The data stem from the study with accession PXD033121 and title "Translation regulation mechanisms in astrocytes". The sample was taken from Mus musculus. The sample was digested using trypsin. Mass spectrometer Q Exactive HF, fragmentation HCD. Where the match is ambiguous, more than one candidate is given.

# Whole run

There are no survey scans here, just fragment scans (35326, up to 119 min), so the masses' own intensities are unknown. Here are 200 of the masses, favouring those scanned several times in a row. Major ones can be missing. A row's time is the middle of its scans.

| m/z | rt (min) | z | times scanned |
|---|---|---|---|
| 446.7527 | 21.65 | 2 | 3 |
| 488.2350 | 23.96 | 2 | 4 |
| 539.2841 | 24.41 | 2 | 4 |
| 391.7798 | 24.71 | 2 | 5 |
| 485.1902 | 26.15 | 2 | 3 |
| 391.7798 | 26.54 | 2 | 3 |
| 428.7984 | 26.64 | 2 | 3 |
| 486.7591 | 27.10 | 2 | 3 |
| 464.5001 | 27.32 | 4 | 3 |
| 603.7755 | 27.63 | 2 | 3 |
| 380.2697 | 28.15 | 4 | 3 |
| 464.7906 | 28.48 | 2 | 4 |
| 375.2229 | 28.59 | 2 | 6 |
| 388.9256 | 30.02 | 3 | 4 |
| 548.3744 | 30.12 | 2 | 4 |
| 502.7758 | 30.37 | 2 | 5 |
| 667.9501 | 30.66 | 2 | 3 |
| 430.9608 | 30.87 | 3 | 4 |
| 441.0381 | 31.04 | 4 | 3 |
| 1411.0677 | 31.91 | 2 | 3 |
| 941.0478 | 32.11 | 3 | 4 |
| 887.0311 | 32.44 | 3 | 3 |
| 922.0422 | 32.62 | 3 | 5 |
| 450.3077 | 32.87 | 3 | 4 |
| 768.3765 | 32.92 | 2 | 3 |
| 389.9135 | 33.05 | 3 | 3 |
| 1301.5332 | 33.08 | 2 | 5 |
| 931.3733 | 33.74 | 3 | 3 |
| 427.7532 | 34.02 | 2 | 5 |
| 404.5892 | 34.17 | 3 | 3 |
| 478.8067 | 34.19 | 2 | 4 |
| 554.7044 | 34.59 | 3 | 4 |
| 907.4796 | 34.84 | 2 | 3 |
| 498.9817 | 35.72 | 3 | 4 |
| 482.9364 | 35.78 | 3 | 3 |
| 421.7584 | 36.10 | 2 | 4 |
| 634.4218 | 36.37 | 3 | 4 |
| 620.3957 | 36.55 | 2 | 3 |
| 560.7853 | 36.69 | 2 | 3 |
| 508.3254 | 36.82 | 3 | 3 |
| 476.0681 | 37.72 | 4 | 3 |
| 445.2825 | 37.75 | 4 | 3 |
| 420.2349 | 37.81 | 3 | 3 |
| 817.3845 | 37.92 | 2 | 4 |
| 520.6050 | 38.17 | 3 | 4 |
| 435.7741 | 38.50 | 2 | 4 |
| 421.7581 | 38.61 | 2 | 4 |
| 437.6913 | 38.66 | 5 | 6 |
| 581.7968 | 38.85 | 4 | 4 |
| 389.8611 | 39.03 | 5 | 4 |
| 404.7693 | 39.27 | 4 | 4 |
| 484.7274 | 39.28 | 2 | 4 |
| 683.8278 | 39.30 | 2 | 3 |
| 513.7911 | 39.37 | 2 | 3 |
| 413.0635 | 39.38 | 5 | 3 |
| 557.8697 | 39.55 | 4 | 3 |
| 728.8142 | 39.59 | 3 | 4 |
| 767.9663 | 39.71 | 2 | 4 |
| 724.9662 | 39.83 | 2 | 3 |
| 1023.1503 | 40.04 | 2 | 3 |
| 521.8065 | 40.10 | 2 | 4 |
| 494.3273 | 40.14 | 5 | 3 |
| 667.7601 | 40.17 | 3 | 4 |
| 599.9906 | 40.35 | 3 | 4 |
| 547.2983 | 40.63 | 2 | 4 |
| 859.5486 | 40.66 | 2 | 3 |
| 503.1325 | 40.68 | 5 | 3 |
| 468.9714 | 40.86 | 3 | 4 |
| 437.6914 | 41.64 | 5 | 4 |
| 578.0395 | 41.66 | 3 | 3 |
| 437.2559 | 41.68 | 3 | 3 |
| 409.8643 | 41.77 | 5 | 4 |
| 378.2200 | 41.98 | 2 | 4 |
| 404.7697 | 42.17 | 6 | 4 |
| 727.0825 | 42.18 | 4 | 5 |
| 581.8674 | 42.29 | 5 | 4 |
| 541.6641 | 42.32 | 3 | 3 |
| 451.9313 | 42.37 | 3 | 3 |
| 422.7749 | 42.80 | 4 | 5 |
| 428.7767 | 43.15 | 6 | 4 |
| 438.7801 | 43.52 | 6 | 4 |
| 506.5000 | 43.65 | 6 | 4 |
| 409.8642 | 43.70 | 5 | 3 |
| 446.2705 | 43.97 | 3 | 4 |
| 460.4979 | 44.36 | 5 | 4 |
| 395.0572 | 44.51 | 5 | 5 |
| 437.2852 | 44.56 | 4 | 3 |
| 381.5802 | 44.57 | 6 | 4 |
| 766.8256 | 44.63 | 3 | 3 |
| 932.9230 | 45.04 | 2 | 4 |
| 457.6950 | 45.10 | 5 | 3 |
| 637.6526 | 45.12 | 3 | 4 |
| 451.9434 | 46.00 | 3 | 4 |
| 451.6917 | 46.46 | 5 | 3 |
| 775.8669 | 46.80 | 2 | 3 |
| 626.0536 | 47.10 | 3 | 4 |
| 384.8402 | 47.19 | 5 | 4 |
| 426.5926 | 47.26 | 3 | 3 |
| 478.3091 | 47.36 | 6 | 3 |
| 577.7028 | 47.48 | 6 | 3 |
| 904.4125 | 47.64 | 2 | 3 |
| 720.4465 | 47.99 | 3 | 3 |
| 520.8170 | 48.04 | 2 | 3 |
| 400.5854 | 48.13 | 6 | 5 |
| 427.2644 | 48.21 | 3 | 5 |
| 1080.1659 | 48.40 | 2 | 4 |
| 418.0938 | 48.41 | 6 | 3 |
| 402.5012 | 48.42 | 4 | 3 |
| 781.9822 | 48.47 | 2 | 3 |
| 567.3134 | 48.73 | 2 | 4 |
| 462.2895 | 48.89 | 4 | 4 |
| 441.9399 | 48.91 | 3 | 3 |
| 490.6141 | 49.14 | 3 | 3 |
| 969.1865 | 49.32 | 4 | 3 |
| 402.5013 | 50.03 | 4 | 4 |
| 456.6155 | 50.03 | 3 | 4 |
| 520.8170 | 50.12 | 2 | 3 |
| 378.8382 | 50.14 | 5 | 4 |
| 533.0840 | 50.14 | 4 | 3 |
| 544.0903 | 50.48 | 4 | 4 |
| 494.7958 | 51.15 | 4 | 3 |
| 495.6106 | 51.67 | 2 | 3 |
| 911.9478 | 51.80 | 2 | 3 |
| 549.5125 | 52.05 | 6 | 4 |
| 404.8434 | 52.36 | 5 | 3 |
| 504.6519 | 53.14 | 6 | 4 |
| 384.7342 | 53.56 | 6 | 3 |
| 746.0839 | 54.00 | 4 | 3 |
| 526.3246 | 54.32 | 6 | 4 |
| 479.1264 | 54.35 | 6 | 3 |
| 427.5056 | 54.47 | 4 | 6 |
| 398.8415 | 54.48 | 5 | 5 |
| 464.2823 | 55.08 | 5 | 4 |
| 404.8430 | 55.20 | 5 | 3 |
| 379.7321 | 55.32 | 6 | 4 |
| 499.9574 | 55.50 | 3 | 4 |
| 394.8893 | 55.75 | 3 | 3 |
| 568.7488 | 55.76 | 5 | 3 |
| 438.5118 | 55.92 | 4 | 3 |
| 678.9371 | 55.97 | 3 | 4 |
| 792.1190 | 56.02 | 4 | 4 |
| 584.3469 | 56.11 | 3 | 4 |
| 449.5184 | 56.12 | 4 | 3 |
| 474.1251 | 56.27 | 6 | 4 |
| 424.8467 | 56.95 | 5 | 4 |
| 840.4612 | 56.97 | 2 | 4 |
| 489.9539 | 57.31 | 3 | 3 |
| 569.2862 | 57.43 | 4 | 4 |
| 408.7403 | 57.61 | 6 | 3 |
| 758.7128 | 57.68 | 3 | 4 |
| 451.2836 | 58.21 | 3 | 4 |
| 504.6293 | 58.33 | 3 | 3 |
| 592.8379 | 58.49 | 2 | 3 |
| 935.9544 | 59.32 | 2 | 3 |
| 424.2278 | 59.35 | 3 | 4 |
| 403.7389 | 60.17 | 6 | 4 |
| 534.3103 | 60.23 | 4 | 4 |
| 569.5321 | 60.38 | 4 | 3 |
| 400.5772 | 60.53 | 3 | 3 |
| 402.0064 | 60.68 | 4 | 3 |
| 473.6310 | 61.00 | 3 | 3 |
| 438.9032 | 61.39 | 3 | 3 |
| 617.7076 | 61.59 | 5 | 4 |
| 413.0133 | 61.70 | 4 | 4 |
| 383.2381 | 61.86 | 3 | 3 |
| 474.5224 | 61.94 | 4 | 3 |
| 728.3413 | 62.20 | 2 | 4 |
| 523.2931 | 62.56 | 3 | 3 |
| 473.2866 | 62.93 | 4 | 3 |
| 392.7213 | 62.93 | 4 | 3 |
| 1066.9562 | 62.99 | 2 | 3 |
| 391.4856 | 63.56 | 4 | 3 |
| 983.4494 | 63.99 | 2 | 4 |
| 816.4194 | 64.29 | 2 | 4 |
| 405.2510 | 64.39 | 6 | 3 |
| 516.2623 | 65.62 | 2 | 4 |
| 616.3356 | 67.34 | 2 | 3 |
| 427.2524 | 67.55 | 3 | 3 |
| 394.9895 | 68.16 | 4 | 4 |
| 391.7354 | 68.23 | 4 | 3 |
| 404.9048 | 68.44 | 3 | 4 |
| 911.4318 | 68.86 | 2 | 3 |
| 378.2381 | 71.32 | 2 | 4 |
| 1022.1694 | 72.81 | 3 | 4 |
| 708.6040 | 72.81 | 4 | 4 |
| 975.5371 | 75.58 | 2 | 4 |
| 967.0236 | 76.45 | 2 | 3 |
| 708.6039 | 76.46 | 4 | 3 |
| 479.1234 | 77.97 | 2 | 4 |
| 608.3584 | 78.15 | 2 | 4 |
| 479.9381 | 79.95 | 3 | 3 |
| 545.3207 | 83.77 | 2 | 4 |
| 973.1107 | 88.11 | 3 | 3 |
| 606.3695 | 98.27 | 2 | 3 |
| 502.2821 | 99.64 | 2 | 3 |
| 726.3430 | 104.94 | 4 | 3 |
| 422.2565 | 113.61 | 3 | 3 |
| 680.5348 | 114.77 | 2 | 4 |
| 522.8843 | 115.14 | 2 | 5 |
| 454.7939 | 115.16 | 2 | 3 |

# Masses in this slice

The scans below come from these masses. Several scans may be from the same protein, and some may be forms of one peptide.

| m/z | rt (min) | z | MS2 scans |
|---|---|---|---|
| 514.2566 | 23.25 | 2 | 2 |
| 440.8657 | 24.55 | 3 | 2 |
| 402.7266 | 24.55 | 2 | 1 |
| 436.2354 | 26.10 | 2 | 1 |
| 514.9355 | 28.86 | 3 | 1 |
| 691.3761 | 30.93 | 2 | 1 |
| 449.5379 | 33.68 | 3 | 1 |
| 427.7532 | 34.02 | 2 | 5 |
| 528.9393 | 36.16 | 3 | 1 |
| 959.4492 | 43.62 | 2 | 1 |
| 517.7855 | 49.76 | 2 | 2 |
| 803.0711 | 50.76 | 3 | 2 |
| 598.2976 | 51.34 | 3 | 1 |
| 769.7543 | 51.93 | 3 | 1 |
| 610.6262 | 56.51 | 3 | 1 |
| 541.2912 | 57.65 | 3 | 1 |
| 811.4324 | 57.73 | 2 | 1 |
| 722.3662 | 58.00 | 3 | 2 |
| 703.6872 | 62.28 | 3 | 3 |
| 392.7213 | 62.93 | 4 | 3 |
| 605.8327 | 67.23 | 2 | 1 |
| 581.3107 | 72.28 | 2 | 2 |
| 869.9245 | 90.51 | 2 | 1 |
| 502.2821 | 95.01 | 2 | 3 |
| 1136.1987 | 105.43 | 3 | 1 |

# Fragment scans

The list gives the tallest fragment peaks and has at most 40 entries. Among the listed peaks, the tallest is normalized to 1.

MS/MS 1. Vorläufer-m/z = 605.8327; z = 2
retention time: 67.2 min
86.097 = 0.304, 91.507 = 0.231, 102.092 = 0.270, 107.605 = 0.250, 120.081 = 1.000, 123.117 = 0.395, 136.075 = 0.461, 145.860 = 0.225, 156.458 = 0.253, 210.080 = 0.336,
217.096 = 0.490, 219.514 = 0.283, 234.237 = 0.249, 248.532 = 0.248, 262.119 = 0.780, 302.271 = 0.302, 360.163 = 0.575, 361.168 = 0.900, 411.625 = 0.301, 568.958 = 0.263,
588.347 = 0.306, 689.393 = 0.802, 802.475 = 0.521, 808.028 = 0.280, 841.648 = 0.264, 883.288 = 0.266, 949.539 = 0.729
Marked peaks: 86.097 immonium L/I, 120.081 immonium F, 262.119 b3, 689.393 y5, 802.475 y6, 949.539 y7
Sequence: GFGFIKLE[+57.0215]SR
ID confidence: unlikely
Close rivals: GFGFIK[+57.0215]LESR (unlikely)
Positional isomers that this scan does not fully resolve.
Protein: Splicing factor, proline- and glutamine-rich (Sfpq, Q8VIJ6), if the peptide is right

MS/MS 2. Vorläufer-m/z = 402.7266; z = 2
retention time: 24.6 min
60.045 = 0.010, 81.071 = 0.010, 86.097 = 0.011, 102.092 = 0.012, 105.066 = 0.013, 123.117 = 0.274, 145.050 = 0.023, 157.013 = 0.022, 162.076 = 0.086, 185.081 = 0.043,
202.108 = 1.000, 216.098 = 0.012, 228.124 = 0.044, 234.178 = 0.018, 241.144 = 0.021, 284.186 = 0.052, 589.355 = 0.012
Marked peaks: 60.045 a1, 86.097 immonium L/I, 216.098 b2, 589.355 y5
Sequence: SQELLSK
ID confidence: possible
Protein: Coiled-coil domain-containing protein 136 (Ccdc136, Q3TVA9), if the peptide is right

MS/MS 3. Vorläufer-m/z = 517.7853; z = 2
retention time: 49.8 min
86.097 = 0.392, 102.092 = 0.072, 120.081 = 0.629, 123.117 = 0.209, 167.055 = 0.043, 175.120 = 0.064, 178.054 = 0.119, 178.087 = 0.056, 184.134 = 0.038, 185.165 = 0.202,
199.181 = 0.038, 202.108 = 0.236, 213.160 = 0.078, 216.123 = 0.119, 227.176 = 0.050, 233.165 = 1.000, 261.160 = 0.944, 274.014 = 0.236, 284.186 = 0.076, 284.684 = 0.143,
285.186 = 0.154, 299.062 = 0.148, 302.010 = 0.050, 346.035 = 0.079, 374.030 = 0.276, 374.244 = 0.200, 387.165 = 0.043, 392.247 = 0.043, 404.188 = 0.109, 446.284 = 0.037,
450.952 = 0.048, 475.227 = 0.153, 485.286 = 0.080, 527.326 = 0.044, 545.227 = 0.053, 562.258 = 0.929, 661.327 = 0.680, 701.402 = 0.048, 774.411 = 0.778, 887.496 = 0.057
Marked peaks: 86.097 immonium L/I, 120.081 immonium F, 175.120 y1, 185.165 internal LV-CO, 199.181 internal LL-CO, 213.160 internal LV, 227.176 internal LL, 233.165 a2, 261.160 b2, 374.244 b3, 387.165 y3-NH3, 404.188 y3, 475.227 y4, 545.227 y5-NH3, 562.258 y5, 661.327 y6, 774.411 y7, 887.496 y8
Sequence: FLLVSAGD[+57.0215]R
ID confidence: likely
Protein: Immunoglobulin kappa variable 6-32 (Igkv6-32, A0A140T8N9), if the peptide is right

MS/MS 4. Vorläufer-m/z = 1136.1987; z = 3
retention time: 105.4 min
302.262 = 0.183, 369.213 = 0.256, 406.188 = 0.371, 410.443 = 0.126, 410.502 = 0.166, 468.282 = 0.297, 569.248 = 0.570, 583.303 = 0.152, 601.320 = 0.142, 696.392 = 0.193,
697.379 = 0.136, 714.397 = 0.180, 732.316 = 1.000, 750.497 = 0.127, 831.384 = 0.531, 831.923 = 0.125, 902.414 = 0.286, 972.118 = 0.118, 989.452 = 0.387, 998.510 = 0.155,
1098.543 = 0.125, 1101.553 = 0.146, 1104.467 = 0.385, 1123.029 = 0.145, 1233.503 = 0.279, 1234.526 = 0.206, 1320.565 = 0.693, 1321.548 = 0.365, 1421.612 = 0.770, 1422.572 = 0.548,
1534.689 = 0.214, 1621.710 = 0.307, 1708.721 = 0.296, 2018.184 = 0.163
Marked peaks: 369.213 b4-H2O, 406.188 y3, 468.282 b5-H2O, 569.248 y4, 583.303 b6-H2O, 601.320 b6, 732.316 y5, 831.384 y6, 902.414 y7, 989.452 y8, 1104.467 y9, 1233.503 y10, 1320.565 y11, 1421.612 y12, 1534.689 y13, 1621.710 y14, 1708.721 y15
Sequence: ATLTVDKSSSTAYMQLSSLTSEDSAVYYC[+57.0215]AR via the M+1 peak
ID confidence: probable
Protein: IgG1 heavy chain VDJ region (Ighv1-62, X5J5R3)

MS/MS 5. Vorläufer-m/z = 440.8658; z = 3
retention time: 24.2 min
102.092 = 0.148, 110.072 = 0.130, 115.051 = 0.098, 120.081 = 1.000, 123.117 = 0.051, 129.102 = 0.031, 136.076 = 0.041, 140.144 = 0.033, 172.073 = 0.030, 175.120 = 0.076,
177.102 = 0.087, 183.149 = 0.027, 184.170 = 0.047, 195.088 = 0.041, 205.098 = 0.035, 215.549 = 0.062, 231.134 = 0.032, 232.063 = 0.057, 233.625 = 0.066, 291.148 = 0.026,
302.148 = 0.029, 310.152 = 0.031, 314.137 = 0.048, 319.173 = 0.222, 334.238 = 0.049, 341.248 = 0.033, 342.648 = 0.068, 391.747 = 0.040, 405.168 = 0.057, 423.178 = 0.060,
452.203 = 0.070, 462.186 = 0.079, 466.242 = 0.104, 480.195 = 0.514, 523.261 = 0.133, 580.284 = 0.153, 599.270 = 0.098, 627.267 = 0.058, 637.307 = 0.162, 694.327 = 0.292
Marked peaks: 110.072 immonium H, 115.051 internal GG, 120.081 immonium F, 172.073 internal GGG, 175.120 y1, 177.102 internal GF-CO, 195.088 b2, 205.098 internal GF, 233.625 y4++, 302.148 y3-NH3, 310.152 y7-H2O++, 314.137 b8++, 319.173 y3, 342.648 b9++, 405.168 b6-H2O, 423.178 b6, 452.203 a7, 462.186 b7-H2O, 466.242 y4, 480.195 b7, 523.261 y5, 580.284 y6, 599.270 a8, 627.267 b8, 637.307 y7, 694.327 y8
Sequence: HGGGGGGFGGGGFGSR
ID confidence: confident
Protein: Keratin, type II cytoskeletal 2 epidermal (KRT2, P35908, Homo sapiens) (or a close relative), a common contaminant

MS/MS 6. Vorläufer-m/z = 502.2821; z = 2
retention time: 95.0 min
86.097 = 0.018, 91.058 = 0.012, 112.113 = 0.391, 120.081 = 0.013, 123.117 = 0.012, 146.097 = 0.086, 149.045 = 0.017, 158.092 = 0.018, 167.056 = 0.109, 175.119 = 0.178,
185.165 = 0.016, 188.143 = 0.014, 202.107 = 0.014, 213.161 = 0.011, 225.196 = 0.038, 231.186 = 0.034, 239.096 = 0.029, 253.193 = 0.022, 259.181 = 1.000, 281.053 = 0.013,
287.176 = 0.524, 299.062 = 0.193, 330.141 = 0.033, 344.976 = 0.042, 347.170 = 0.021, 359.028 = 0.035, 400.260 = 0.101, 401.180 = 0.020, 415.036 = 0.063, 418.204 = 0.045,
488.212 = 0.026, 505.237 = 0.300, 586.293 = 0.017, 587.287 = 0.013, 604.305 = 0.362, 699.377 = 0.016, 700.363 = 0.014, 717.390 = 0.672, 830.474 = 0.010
Marked peaks: 86.097 immonium L/I, 120.081 immonium F, 146.097 a1, 158.092 y1-NH3, 175.119 y1, 185.165 internal LV-CO, 213.161 internal LV, 259.181 a2, 287.176 b2, 330.141 y3-NH3, 347.170 y3, 400.260 b3, 401.180 y4-NH3, 418.204 y4, 488.212 y5-NH3, 505.237 y5, 586.293 y6-H2O, 604.305 y6, 699.377 y7-H2O, 700.363 y7-NH3, 717.390 y7, 830.474 y8
Sequence: [+26.0157]-FLLVSAGDR
ID confidence: probable
Protein: Immunoglobulin kappa variable 6-32 (Igkv6-32, A0A140T8N9)

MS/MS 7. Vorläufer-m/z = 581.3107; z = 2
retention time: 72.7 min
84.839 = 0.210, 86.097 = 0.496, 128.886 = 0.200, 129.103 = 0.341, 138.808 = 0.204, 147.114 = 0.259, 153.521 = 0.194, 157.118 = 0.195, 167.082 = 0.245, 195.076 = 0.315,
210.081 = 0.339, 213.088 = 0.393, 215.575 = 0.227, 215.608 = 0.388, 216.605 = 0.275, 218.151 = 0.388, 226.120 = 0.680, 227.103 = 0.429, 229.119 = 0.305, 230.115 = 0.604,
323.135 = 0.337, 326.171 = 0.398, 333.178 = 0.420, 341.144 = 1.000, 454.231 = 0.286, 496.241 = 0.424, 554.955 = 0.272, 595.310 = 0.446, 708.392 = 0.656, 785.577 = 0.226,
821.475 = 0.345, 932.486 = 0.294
Marked peaks: 86.097 immonium L/I, 129.103 y1-H2O, 147.114 y1, 195.076 b2-H2O, 213.088 b2, 218.151 y2, 226.120 internal PQ, 323.135 b3-H2O, 333.178 y3, 341.144 b3, 454.231 b4, 496.241 y4, 595.310 y5, 708.392 y6, 821.475 y7
Sequence: [+27.9949]-SPQLLVYDAK
ID confidence: likely
Close rivals: S[+27.9949]PQLLVYDAK (unlikely)
Positional isomers that this scan does not fully resolve.
Protein: Ig kappa chain V-V region MOPC 149 (P01636)

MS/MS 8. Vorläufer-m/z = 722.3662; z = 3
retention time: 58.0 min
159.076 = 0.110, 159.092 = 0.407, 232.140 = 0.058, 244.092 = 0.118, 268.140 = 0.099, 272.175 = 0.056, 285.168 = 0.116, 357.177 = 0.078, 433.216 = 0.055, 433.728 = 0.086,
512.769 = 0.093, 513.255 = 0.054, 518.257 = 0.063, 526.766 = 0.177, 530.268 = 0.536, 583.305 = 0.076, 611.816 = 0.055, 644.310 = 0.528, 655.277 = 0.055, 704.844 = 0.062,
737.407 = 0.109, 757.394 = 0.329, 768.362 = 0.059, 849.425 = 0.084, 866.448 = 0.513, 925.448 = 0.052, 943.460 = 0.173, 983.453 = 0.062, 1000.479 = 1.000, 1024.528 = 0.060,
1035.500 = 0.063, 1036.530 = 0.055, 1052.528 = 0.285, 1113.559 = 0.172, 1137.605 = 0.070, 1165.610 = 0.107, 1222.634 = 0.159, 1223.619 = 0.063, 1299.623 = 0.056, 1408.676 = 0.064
Marked peaks: 159.092 immonium W, 232.140 y2, 244.092 internal GE[+57.0215], 268.140 b2-NH3, 285.168 b2, 357.177 internal IGE[+57.0215], 433.216 y4, 433.728 b8++, 518.257 b9-NH3++, 526.766 b9++, 530.268 y5, 583.305 b10++, 611.816 b11++, 644.310 y6, 704.844 b12++, 737.407 b7, 757.394 y7, 849.425 b8-NH3, 866.448 b8, 925.448 y8-H2O, 943.460 y8, 983.453 y9-NH3, 1000.479 y9, 1024.528 a9, 1035.500 b9-NH3, 1052.528 b9, 1113.559 y10, 1165.610 b10, 1222.634 b11, 1408.676 b12
Sequence: QRPGQGLEWIGE[+57.0215]INPSNGR
ID confidence: probable
Protein: IgG1 heavy chain VDJ region (Ighv1-62, X5J5R3)

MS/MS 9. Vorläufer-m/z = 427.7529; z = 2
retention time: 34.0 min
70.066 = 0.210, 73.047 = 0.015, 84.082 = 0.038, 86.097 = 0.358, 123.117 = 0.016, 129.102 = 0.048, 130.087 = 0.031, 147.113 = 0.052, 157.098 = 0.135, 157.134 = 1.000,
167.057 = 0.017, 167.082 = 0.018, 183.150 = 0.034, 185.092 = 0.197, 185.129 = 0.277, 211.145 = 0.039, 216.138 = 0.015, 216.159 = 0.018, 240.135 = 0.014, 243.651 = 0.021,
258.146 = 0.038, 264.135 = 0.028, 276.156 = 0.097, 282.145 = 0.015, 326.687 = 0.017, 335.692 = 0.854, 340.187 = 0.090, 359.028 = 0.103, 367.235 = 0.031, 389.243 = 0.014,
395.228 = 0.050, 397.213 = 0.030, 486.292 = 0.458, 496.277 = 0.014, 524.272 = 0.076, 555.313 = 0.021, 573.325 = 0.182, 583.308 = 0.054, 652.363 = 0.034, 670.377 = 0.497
Marked peaks: 70.066 immonium P, 84.082 immonium K-NH3, 86.097 immonium L/I, 129.102 y1-H2O, 130.087 y1-NH3, 147.113 y1, 157.098 internal PS-CO, 157.134 a2, 167.082 internal PS-H2O, 183.150 internal LP-CO, 185.092 internal PS, 185.129 b2, 211.145 internal LP, 243.651 y4++, 258.146 y2-H2O, 264.135 internal PSP-H2O, 276.156 y2, 282.145 internal PSP, 326.687 y6-H2O++, 335.692 y6++, 340.187 internal PIE, 389.243 y3, 395.228 internal LPSP, 486.292 y4, 524.272 internal PSPIE, 555.313 y5-H2O, 573.325 y5, 652.363 y6-H2O, 670.377 y6
Sequence: ALPSPIEK
ID confidence: confident
Protein: Igh protein (Igh, Q58E56)

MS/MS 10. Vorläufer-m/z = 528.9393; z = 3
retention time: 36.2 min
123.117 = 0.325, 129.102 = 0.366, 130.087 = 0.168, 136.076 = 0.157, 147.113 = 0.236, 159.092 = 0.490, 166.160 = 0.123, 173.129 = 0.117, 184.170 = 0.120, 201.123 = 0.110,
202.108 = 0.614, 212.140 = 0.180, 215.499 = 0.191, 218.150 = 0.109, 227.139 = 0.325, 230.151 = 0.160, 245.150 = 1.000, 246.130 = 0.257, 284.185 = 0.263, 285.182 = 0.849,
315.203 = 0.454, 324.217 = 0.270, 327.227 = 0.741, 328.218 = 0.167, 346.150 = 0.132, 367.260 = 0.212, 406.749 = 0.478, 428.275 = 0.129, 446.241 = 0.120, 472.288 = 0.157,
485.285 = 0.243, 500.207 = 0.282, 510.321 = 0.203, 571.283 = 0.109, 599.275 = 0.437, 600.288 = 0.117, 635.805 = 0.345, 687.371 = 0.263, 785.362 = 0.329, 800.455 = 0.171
Marked peaks: 129.102 y1-H2O, 130.087 y1-NH3, 147.113 y1, 159.092 immonium W, 201.123 y2-NH3, 218.150 y2, 315.203 y3, 500.207 b4, 571.283 a5, 599.275 b5, 635.805 b10++, 687.371 y6, 785.362 b6, 800.455 y7
Sequence: [+42.0106]-RGDEVWIEKDPAK
ID confidence: likely
Protein: Complement C1q subcomponent subunit A (C1qa, P98086), if the peptide is right

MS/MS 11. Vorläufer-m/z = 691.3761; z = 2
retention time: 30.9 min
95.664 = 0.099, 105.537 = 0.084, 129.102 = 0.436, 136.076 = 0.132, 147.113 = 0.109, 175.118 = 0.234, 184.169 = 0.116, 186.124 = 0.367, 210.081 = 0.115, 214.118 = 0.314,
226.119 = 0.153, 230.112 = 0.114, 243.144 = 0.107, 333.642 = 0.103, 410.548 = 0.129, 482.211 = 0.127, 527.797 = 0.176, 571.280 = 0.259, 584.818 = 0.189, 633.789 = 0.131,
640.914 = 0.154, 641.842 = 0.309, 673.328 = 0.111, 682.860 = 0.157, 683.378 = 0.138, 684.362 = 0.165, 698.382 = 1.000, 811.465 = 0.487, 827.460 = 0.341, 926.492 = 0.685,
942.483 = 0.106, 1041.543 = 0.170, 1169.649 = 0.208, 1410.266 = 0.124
Marked peaks: 175.118 y1, 186.124 a2, 214.118 b2, 243.144 internal NK, 527.797 y9++, 571.280 b5, 584.818 y10++, 641.842 y11++, 682.860 precursor-NH3++, 684.362 b6, 698.382 y6, 811.465 y7, 926.492 y8
Sequence: VNNKDLPSPIER
ID confidence: probable
Protein: Ighg protein (Ighg, Q91Z05)

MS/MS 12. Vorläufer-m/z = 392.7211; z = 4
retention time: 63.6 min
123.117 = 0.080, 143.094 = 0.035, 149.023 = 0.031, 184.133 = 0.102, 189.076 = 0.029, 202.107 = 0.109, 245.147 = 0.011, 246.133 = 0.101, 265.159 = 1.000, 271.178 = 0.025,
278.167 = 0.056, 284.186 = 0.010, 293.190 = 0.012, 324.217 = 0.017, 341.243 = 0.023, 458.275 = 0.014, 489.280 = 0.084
Marked peaks: none
Sequence: no confident match

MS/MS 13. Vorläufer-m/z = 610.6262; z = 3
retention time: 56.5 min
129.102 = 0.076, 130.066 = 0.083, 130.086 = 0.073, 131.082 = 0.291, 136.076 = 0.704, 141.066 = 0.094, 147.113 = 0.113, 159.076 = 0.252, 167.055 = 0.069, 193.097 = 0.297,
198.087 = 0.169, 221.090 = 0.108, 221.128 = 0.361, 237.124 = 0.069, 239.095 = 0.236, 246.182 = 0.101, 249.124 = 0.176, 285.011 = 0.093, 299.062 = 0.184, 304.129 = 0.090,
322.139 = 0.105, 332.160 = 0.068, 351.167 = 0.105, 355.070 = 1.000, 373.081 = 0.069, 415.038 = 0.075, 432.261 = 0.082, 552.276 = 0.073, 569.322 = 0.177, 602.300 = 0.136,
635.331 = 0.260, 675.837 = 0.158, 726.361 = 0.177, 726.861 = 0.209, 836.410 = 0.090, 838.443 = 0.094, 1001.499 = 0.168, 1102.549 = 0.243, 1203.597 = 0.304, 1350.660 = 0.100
Marked peaks: 129.102 y1-H2O, 130.086 y1-NH3, 131.082 a2, 136.076 immonium Y, 141.066 b2-H2O, 147.113 y1, 159.076 b2, 198.087 b3-H2O, 246.182 y2, 304.129 internal GYT-H2O, 322.139 internal GYT, 432.261 y3, 569.322 y4, 675.837 y10++, 726.361 y11++, 726.861 y11++ isotope, 836.410 y13++, 1350.660 y10
Sequence: ASGYTLTSYWMHWVK
ID confidence: confident
Protein: HC protein (HC, A0A0C6E3V3)

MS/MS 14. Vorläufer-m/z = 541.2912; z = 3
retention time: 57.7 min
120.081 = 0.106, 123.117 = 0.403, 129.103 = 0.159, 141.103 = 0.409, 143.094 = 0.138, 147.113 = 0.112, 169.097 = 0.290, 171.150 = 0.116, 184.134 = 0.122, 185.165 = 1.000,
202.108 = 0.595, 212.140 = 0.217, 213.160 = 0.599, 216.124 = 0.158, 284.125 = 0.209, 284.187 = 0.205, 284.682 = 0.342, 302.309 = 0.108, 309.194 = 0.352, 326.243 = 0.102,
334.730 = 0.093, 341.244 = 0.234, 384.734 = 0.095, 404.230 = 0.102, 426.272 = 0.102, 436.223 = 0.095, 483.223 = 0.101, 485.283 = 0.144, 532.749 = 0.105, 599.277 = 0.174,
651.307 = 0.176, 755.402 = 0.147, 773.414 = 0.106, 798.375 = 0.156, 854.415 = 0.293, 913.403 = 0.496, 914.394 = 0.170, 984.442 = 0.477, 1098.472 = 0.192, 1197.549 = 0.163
Marked peaks: 129.103 y1-H2O, 147.113 y1, 185.165 a2, 213.160 b2, 326.243 b3, 404.230 y3, 483.223 y8-H2O++, 599.277 y10++, 854.415 y7, 1098.472 y9, 1197.549 y10
Sequence: VLLVVDEPHTDWAK
ID confidence: confident
Protein: Synapsin-2 (Syn2, Q64332)

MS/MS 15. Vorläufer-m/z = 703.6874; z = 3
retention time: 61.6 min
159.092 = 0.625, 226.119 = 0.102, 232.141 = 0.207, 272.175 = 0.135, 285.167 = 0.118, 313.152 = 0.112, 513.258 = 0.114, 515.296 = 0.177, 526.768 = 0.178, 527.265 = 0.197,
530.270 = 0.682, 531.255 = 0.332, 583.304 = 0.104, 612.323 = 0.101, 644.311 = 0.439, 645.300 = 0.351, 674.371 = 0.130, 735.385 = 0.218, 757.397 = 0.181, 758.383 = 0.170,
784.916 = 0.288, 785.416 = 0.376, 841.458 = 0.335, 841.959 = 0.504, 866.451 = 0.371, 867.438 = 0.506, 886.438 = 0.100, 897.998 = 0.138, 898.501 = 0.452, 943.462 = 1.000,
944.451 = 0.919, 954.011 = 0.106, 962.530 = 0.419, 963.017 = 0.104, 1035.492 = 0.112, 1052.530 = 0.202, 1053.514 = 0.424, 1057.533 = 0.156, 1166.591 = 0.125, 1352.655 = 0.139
Marked peaks: 159.092 immonium W, 232.141 y2, 285.167 b2, 313.152 b6++, 527.265 b9++, 530.270 y5, 644.311 y6, 757.397 y7, 867.438 b8, 886.438 y8, 943.462 y9, 1035.492 b9-H2O, 1053.514 b9, 1166.591 b10, 1352.655 b12
Sequence: QRPGQ[+0.9840]GLEWIGEINPSNGR
ID confidence: unlikely
Protein: IgG1 heavy chain VDJ region (Ighv1-62, X5J5R3), if the peptide is right

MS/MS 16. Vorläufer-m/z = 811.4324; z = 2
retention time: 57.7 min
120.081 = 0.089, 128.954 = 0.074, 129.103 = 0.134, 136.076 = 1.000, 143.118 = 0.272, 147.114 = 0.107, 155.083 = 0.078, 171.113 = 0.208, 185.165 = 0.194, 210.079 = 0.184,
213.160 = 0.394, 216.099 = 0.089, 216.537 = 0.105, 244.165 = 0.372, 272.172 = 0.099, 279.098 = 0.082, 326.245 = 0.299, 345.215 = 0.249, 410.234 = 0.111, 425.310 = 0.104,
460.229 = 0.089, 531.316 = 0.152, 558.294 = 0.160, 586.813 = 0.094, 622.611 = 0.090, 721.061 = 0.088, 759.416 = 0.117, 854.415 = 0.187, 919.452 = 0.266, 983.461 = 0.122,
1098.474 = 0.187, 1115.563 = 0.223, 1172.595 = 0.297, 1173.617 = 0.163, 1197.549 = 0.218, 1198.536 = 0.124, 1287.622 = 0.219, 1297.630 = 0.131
Same neutral mass as scan 14, in a different charge state and at about the same time. The peaks in common include that scan's b2, b3, y1, y7, y9 and y10.
Marked peaks: 129.103 y1-H2O, 147.114 y1, 185.165 a2, 213.160 b2, 326.245 b3, 425.310 b4, 854.415 y7, 983.461 y8, 1098.474 y9, 1197.549 y10
Sequence: VLLVVDEPHTDWAK
ID confidence: confident
Protein: Synapsin-2 (Syn2, Q64332)

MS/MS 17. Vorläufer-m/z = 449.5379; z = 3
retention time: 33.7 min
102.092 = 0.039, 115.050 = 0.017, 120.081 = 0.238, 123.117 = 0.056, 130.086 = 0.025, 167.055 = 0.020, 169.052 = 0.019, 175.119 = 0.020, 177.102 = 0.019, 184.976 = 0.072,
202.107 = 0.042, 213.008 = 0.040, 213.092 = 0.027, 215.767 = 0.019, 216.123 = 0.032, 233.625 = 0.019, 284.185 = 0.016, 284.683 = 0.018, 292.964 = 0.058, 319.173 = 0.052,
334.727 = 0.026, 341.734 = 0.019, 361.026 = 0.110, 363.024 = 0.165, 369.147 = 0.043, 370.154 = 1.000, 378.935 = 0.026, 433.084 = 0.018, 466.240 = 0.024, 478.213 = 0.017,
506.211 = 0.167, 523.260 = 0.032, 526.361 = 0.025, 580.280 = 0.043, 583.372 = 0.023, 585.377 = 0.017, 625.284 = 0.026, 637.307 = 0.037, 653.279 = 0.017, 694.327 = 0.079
Relative to scan 5, the neutral mass is about 26.02 Da heavier. The peaks in common include that scan's y1, y3, y4, y4++, y5, y6, y7 and y8. Shifted by that mass: scan 5's b7 to 506.211, b8 to 653.279.
Marked peaks: 120.081 immonium F, 175.119 y1, 233.625 y4++, 319.173 y3, 466.240 y4, 478.213 a7, 506.211 b7, 523.260 y5, 580.280 y6, 625.284 a8, 637.307 y7, 653.279 b8, 694.327 y8
Sequence: [+26.0157]-HGGGGGGFGGGGFGSR
ID confidence: likely
Protein: Keratin, type II cytoskeletal 2 epidermal (KRT2, P35908, Homo sapiens) (or a close relative), a common contaminant, if the peptide is right

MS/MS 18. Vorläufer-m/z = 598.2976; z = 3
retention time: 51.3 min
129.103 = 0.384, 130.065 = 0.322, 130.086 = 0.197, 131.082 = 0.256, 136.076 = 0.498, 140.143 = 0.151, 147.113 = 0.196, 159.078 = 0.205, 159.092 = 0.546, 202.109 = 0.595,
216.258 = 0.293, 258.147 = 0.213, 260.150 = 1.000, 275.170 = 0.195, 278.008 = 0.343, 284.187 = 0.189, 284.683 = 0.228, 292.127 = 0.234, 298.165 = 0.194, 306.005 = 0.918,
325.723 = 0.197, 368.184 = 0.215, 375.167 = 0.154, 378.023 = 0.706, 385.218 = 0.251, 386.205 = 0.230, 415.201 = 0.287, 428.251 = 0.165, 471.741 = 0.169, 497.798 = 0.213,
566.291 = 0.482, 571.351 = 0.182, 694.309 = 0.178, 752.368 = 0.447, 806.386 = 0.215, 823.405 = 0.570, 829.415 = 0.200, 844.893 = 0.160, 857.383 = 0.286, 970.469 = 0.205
Marked peaks: 129.103 y1-H2O, 130.086 y1-NH3, 131.082 a2, 136.076 immonium Y, 147.113 y1, 159.078 b2, 159.092 immonium W, 275.170 y2, 385.218 y3-H2O, 386.205 y3-NH3, 566.291 y4, 752.368 y5, 806.386 y6-NH3, 823.405 y6, 857.383 b8, 970.469 b9
Sequence: ASGNIHNYLAWYQQK
ID confidence: confident
Protein: Immunoglobulin kappa chain variable 12-41 (Igkv12-41, P01635)

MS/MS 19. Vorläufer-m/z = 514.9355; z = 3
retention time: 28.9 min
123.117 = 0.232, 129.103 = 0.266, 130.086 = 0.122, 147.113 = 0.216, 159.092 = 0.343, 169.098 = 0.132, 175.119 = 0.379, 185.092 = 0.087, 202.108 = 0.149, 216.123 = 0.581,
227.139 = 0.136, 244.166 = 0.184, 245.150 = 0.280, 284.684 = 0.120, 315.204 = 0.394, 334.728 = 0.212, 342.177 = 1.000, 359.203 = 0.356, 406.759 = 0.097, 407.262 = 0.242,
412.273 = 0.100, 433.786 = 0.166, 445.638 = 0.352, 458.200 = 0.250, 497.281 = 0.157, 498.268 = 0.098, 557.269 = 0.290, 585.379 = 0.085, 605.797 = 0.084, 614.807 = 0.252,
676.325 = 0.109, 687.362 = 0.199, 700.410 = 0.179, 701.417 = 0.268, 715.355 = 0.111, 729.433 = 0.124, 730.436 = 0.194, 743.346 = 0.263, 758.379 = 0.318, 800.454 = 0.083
Marked peaks: 129.103 y1-H2O, 130.086 y1-NH3, 147.113 y1, 159.092 immonium W, 315.204 y3, 458.200 b4, 557.269 b5, 605.797 b10-H2O++, 614.807 b10++, 687.362 y6, 715.355 a6, 743.346 b6, 800.454 y7
Sequence: RGDEVWIEKDPAK
ID confidence: confident
Protein: Complement C1q subcomponent subunit A (C1qa, P98086)

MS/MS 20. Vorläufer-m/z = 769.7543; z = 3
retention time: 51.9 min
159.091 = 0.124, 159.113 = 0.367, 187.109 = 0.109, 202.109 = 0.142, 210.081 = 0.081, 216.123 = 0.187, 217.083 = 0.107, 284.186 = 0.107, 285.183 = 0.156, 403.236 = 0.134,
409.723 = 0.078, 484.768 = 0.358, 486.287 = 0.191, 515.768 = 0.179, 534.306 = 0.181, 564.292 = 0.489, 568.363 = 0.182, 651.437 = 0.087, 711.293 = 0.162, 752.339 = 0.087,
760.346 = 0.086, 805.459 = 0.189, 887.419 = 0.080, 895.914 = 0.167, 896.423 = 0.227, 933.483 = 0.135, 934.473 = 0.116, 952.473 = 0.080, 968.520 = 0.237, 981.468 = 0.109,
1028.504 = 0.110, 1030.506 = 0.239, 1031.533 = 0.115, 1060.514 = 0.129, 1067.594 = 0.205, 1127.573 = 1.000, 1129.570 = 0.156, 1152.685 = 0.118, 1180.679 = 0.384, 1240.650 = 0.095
Marked peaks: 403.236 b8++, 484.768 b9++, 515.768 y9++, 534.306 b10++, 564.292 y10++, 805.459 b8, 933.483 y8, 968.520 b9, 1030.506 y9, 1067.594 b10, 1127.573 y10, 1152.685 a11, 1180.679 b11, 1240.650 y11
Sequence: GPVRAPQVYVLPPPAEEMTKK
ID confidence: probable
Protein: Igh protein (Igh, Q58E56)

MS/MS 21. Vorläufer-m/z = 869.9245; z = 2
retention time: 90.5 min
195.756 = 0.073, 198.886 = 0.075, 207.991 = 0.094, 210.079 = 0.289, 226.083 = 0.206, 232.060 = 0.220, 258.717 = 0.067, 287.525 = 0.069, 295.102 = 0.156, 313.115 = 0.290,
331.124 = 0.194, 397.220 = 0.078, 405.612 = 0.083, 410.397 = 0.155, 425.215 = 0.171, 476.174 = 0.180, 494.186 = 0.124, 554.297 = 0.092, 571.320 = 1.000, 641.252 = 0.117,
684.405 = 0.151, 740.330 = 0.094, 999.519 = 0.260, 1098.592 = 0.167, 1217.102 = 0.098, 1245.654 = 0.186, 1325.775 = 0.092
Marked peaks: 226.083 b2-H2O, 313.115 b3-H2O, 331.124 b3, 397.220 internal WIP, 425.215 internal PNNV, 476.174 b4-H2O, 494.186 b4, 554.297 y5-NH3, 571.320 y5, 641.252 b5, 684.405 y6, 740.330 b6, 999.519 y8, 1098.592 y9, 1245.654 y10
Sequence: [+42.0106]-NSSYFVEWIPNNVK
ID confidence: possible
Protein: Tubulin beta-2A chain (Tubb2a, Q7TMM9) (or a close relative), if the peptide is right

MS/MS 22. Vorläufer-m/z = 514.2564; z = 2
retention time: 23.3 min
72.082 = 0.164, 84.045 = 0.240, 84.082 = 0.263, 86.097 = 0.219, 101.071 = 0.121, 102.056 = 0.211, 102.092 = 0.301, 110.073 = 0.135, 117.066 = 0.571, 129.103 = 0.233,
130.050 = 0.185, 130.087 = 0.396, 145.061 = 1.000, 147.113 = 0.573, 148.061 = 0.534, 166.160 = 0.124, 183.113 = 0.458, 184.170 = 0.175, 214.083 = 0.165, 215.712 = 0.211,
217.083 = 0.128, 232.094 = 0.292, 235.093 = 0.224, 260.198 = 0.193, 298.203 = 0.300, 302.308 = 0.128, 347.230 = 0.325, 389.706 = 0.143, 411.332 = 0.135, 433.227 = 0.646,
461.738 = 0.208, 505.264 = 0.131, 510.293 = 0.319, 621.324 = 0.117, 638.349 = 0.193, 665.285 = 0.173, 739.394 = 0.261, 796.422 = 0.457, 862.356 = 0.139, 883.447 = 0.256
Marked peaks: 84.045 immonium Q-NH3, 84.082 immonium K-NH3, 86.097 immonium L/I, 101.071 immonium Q, 117.066 a2, 129.103 y1-H2O, 130.087 y1-NH3, 145.061 b2, 147.113 y1, 214.083 b3-H2O, 232.094 b3, 260.198 y2, 347.230 y3, 389.706 y7-H2O++, 433.227 y8-H2O++, 461.738 y9-H2O++, 510.293 y4, 621.324 y5-NH3, 638.349 y5, 739.394 y6, 796.422 y7, 883.447 y8
Sequence: SGSGTQYSLK
ID confidence: confident
Protein: Immunoglobulin kappa chain variable 12-41 (Igkv12-41, P01635)

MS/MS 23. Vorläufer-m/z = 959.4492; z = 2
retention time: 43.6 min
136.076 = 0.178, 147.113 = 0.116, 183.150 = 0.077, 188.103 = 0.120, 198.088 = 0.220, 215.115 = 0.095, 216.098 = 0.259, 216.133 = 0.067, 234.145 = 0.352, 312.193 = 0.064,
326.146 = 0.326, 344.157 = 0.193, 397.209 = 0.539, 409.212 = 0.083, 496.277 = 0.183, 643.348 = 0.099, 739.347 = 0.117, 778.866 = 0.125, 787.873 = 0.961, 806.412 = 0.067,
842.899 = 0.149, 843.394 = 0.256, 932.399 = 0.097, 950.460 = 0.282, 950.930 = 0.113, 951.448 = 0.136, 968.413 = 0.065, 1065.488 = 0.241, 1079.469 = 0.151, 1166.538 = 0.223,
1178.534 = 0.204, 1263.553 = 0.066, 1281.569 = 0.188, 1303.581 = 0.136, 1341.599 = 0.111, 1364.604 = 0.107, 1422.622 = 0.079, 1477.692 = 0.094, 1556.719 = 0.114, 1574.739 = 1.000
Marked peaks: 136.076 immonium Y, 147.113 y1, 188.103 a2, 198.088 b2-H2O, 216.098 b2, 216.133 y2-H2O, 234.145 y2, 326.146 b3-H2O, 344.157 b3, 397.209 y3, 496.277 y4, 739.347 y13++, 778.866 y14-H2O++, 787.873 y14++, 842.899 y15-H2O++, 843.394 y15-NH3++, 950.930 precursor-NH3++, 1364.604 y12, 1422.622 b13, 1477.692 y13, 1556.719 y14-H2O, 1574.739 y14
Sequence: NTQPIMDTDGSYVVYSK
ID confidence: likely

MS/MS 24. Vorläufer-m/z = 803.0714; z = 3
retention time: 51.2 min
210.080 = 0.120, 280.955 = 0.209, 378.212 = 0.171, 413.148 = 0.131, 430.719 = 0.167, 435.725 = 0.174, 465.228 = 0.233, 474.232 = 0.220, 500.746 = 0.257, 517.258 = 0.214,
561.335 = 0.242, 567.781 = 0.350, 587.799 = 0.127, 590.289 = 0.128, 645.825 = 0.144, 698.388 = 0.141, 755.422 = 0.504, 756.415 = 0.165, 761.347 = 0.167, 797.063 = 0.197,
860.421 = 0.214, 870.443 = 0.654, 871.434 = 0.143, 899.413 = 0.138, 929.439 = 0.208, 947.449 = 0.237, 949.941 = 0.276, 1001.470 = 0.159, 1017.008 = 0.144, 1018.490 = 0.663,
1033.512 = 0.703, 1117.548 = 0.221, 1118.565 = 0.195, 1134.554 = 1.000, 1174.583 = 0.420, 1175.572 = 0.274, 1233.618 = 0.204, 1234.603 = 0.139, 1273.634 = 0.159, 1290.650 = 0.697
Marked peaks: none
Sequence: no peptide assigned

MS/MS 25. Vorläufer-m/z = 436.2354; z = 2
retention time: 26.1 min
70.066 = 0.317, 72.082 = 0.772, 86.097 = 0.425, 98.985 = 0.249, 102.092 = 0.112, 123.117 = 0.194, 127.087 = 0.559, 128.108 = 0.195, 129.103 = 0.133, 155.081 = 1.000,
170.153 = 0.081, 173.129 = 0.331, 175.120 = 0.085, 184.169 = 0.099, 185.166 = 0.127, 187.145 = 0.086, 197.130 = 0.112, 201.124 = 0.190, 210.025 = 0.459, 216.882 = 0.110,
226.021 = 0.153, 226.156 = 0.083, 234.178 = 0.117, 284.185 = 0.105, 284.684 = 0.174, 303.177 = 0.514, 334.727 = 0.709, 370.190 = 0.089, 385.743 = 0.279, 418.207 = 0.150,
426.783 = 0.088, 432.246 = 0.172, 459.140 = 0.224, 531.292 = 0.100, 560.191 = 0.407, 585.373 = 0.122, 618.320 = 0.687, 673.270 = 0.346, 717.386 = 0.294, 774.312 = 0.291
Marked peaks: 70.066 immonium P, 72.082 immonium V, 86.097 immonium L/I, 127.087 a2, 155.081 b2, 173.129 internal SL-CO, 175.120 y1, 197.130 internal PV, 201.124 internal SL, 226.156 a3, 303.177 y2, 418.207 y3, 531.292 y4, 618.320 y5, 717.386 y6
Sequence: GPVSLDQR
ID confidence: confident
Protein: Ubiquitin-like modifier-activating enzyme ATG7 (Atg7, Q9D906)

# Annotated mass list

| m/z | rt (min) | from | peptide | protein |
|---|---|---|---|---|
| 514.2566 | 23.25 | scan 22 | SGSGTQYSLK | Igkv12-41 |
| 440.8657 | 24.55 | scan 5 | HGGGGGGFGGGGFGSR | KRT2 of Homo sapiens (or a close relative), a contaminant |
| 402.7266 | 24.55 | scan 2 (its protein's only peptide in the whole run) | SQELLSK (uncertain) | Ccdc136, if the peptide is right (rests on one peptide) |
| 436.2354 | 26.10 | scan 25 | GPVSLDQR | Atg7 |
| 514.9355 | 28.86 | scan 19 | RGDEVWIEKDPAK | C1qa |
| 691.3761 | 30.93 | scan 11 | VNNKDLPSPIER | Ighg |
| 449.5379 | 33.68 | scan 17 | [+26.0157]-HGGGGGGFGGGGFGSR (uncertain) | KRT2 of Homo sapiens (or a close relative), a contaminant, if the peptide is right |
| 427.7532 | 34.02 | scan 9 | ALPSPIEK | Igh |
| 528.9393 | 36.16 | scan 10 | [+42.0106]-RGDEVWIEKDPAK (uncertain) | C1qa, if the peptide is right |
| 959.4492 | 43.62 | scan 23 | NTQPIMDTDGSYVVYSK (uncertain) | - |
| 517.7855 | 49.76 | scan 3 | FLLVSAGD[+57.0215]R (uncertain) | Igkv6-32, if the peptide is right |
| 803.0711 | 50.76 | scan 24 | unknown | - |
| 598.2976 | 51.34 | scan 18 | ASGNIHNYLAWYQQK | Igkv12-41 |
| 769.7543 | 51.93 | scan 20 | GPVRAPQVYVLPPPAEEMTKK | Igh |
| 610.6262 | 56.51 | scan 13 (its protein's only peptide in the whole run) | ASGYTLTSYWMHWVK | HC protein (A0A0C6E3V3) (rests on one peptide) |
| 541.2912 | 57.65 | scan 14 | VLLVVDEPHTDWAK | Syn2 |
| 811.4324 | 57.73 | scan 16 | VLLVVDEPHTDWAK | Syn2 |
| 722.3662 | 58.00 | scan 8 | QRPGQGLEWIGE[+57.0215]INPSNGR | Ighv1-62 |
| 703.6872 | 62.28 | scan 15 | QRPGQ[+0.9840]GLEWIGEINPSNGR (only a guess) | Ighv1-62, if the peptide is right |
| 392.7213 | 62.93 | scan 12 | unknown | - |
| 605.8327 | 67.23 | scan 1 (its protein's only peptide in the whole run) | GFGFIKLE[+57.0215]SR (only a guess) | Sfpq, if the peptide is right (rests on one peptide) |
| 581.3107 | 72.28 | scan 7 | [+27.9949]-SPQLLVYDAK (site uncertain) | Ig kappa chain V-V region MOPC 149 (P01636) |
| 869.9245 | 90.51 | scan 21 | [+42.0106]-NSSYFVEWIPNNVK (only a guess) | Tubb2a (or a close relative), if the peptide is right |
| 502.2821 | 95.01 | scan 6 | [+26.0157]-FLLVSAGDR | Igkv6-32 |
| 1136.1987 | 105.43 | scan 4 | ATLTVDKSSSTAYMQLSSLTSEDSAVYYC[+57.0215]AR via the M+1 peak | Ighv1-62 |

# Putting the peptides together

- Scans 4 and 8: 2 peptides of IgG1 heavy chain VDJ region (Ighv1-62, X5J5R3). These scans cover residues 31-49 and 60-90 of its 115 residues. Scan 15 may belong here too.
- Scans 9 and 20: 2 peptides of Igh protein (Igh, Q58E56). These scans cover residues 357-364 and 371-391 of its 477 residues.
- Scans 18 and 22: 2 peptides of Immunoglobulin kappa chain variable 12-41 (Igkv12-41, P01635). These scans cover residues 45-59 and 85-94 of its 115 residues.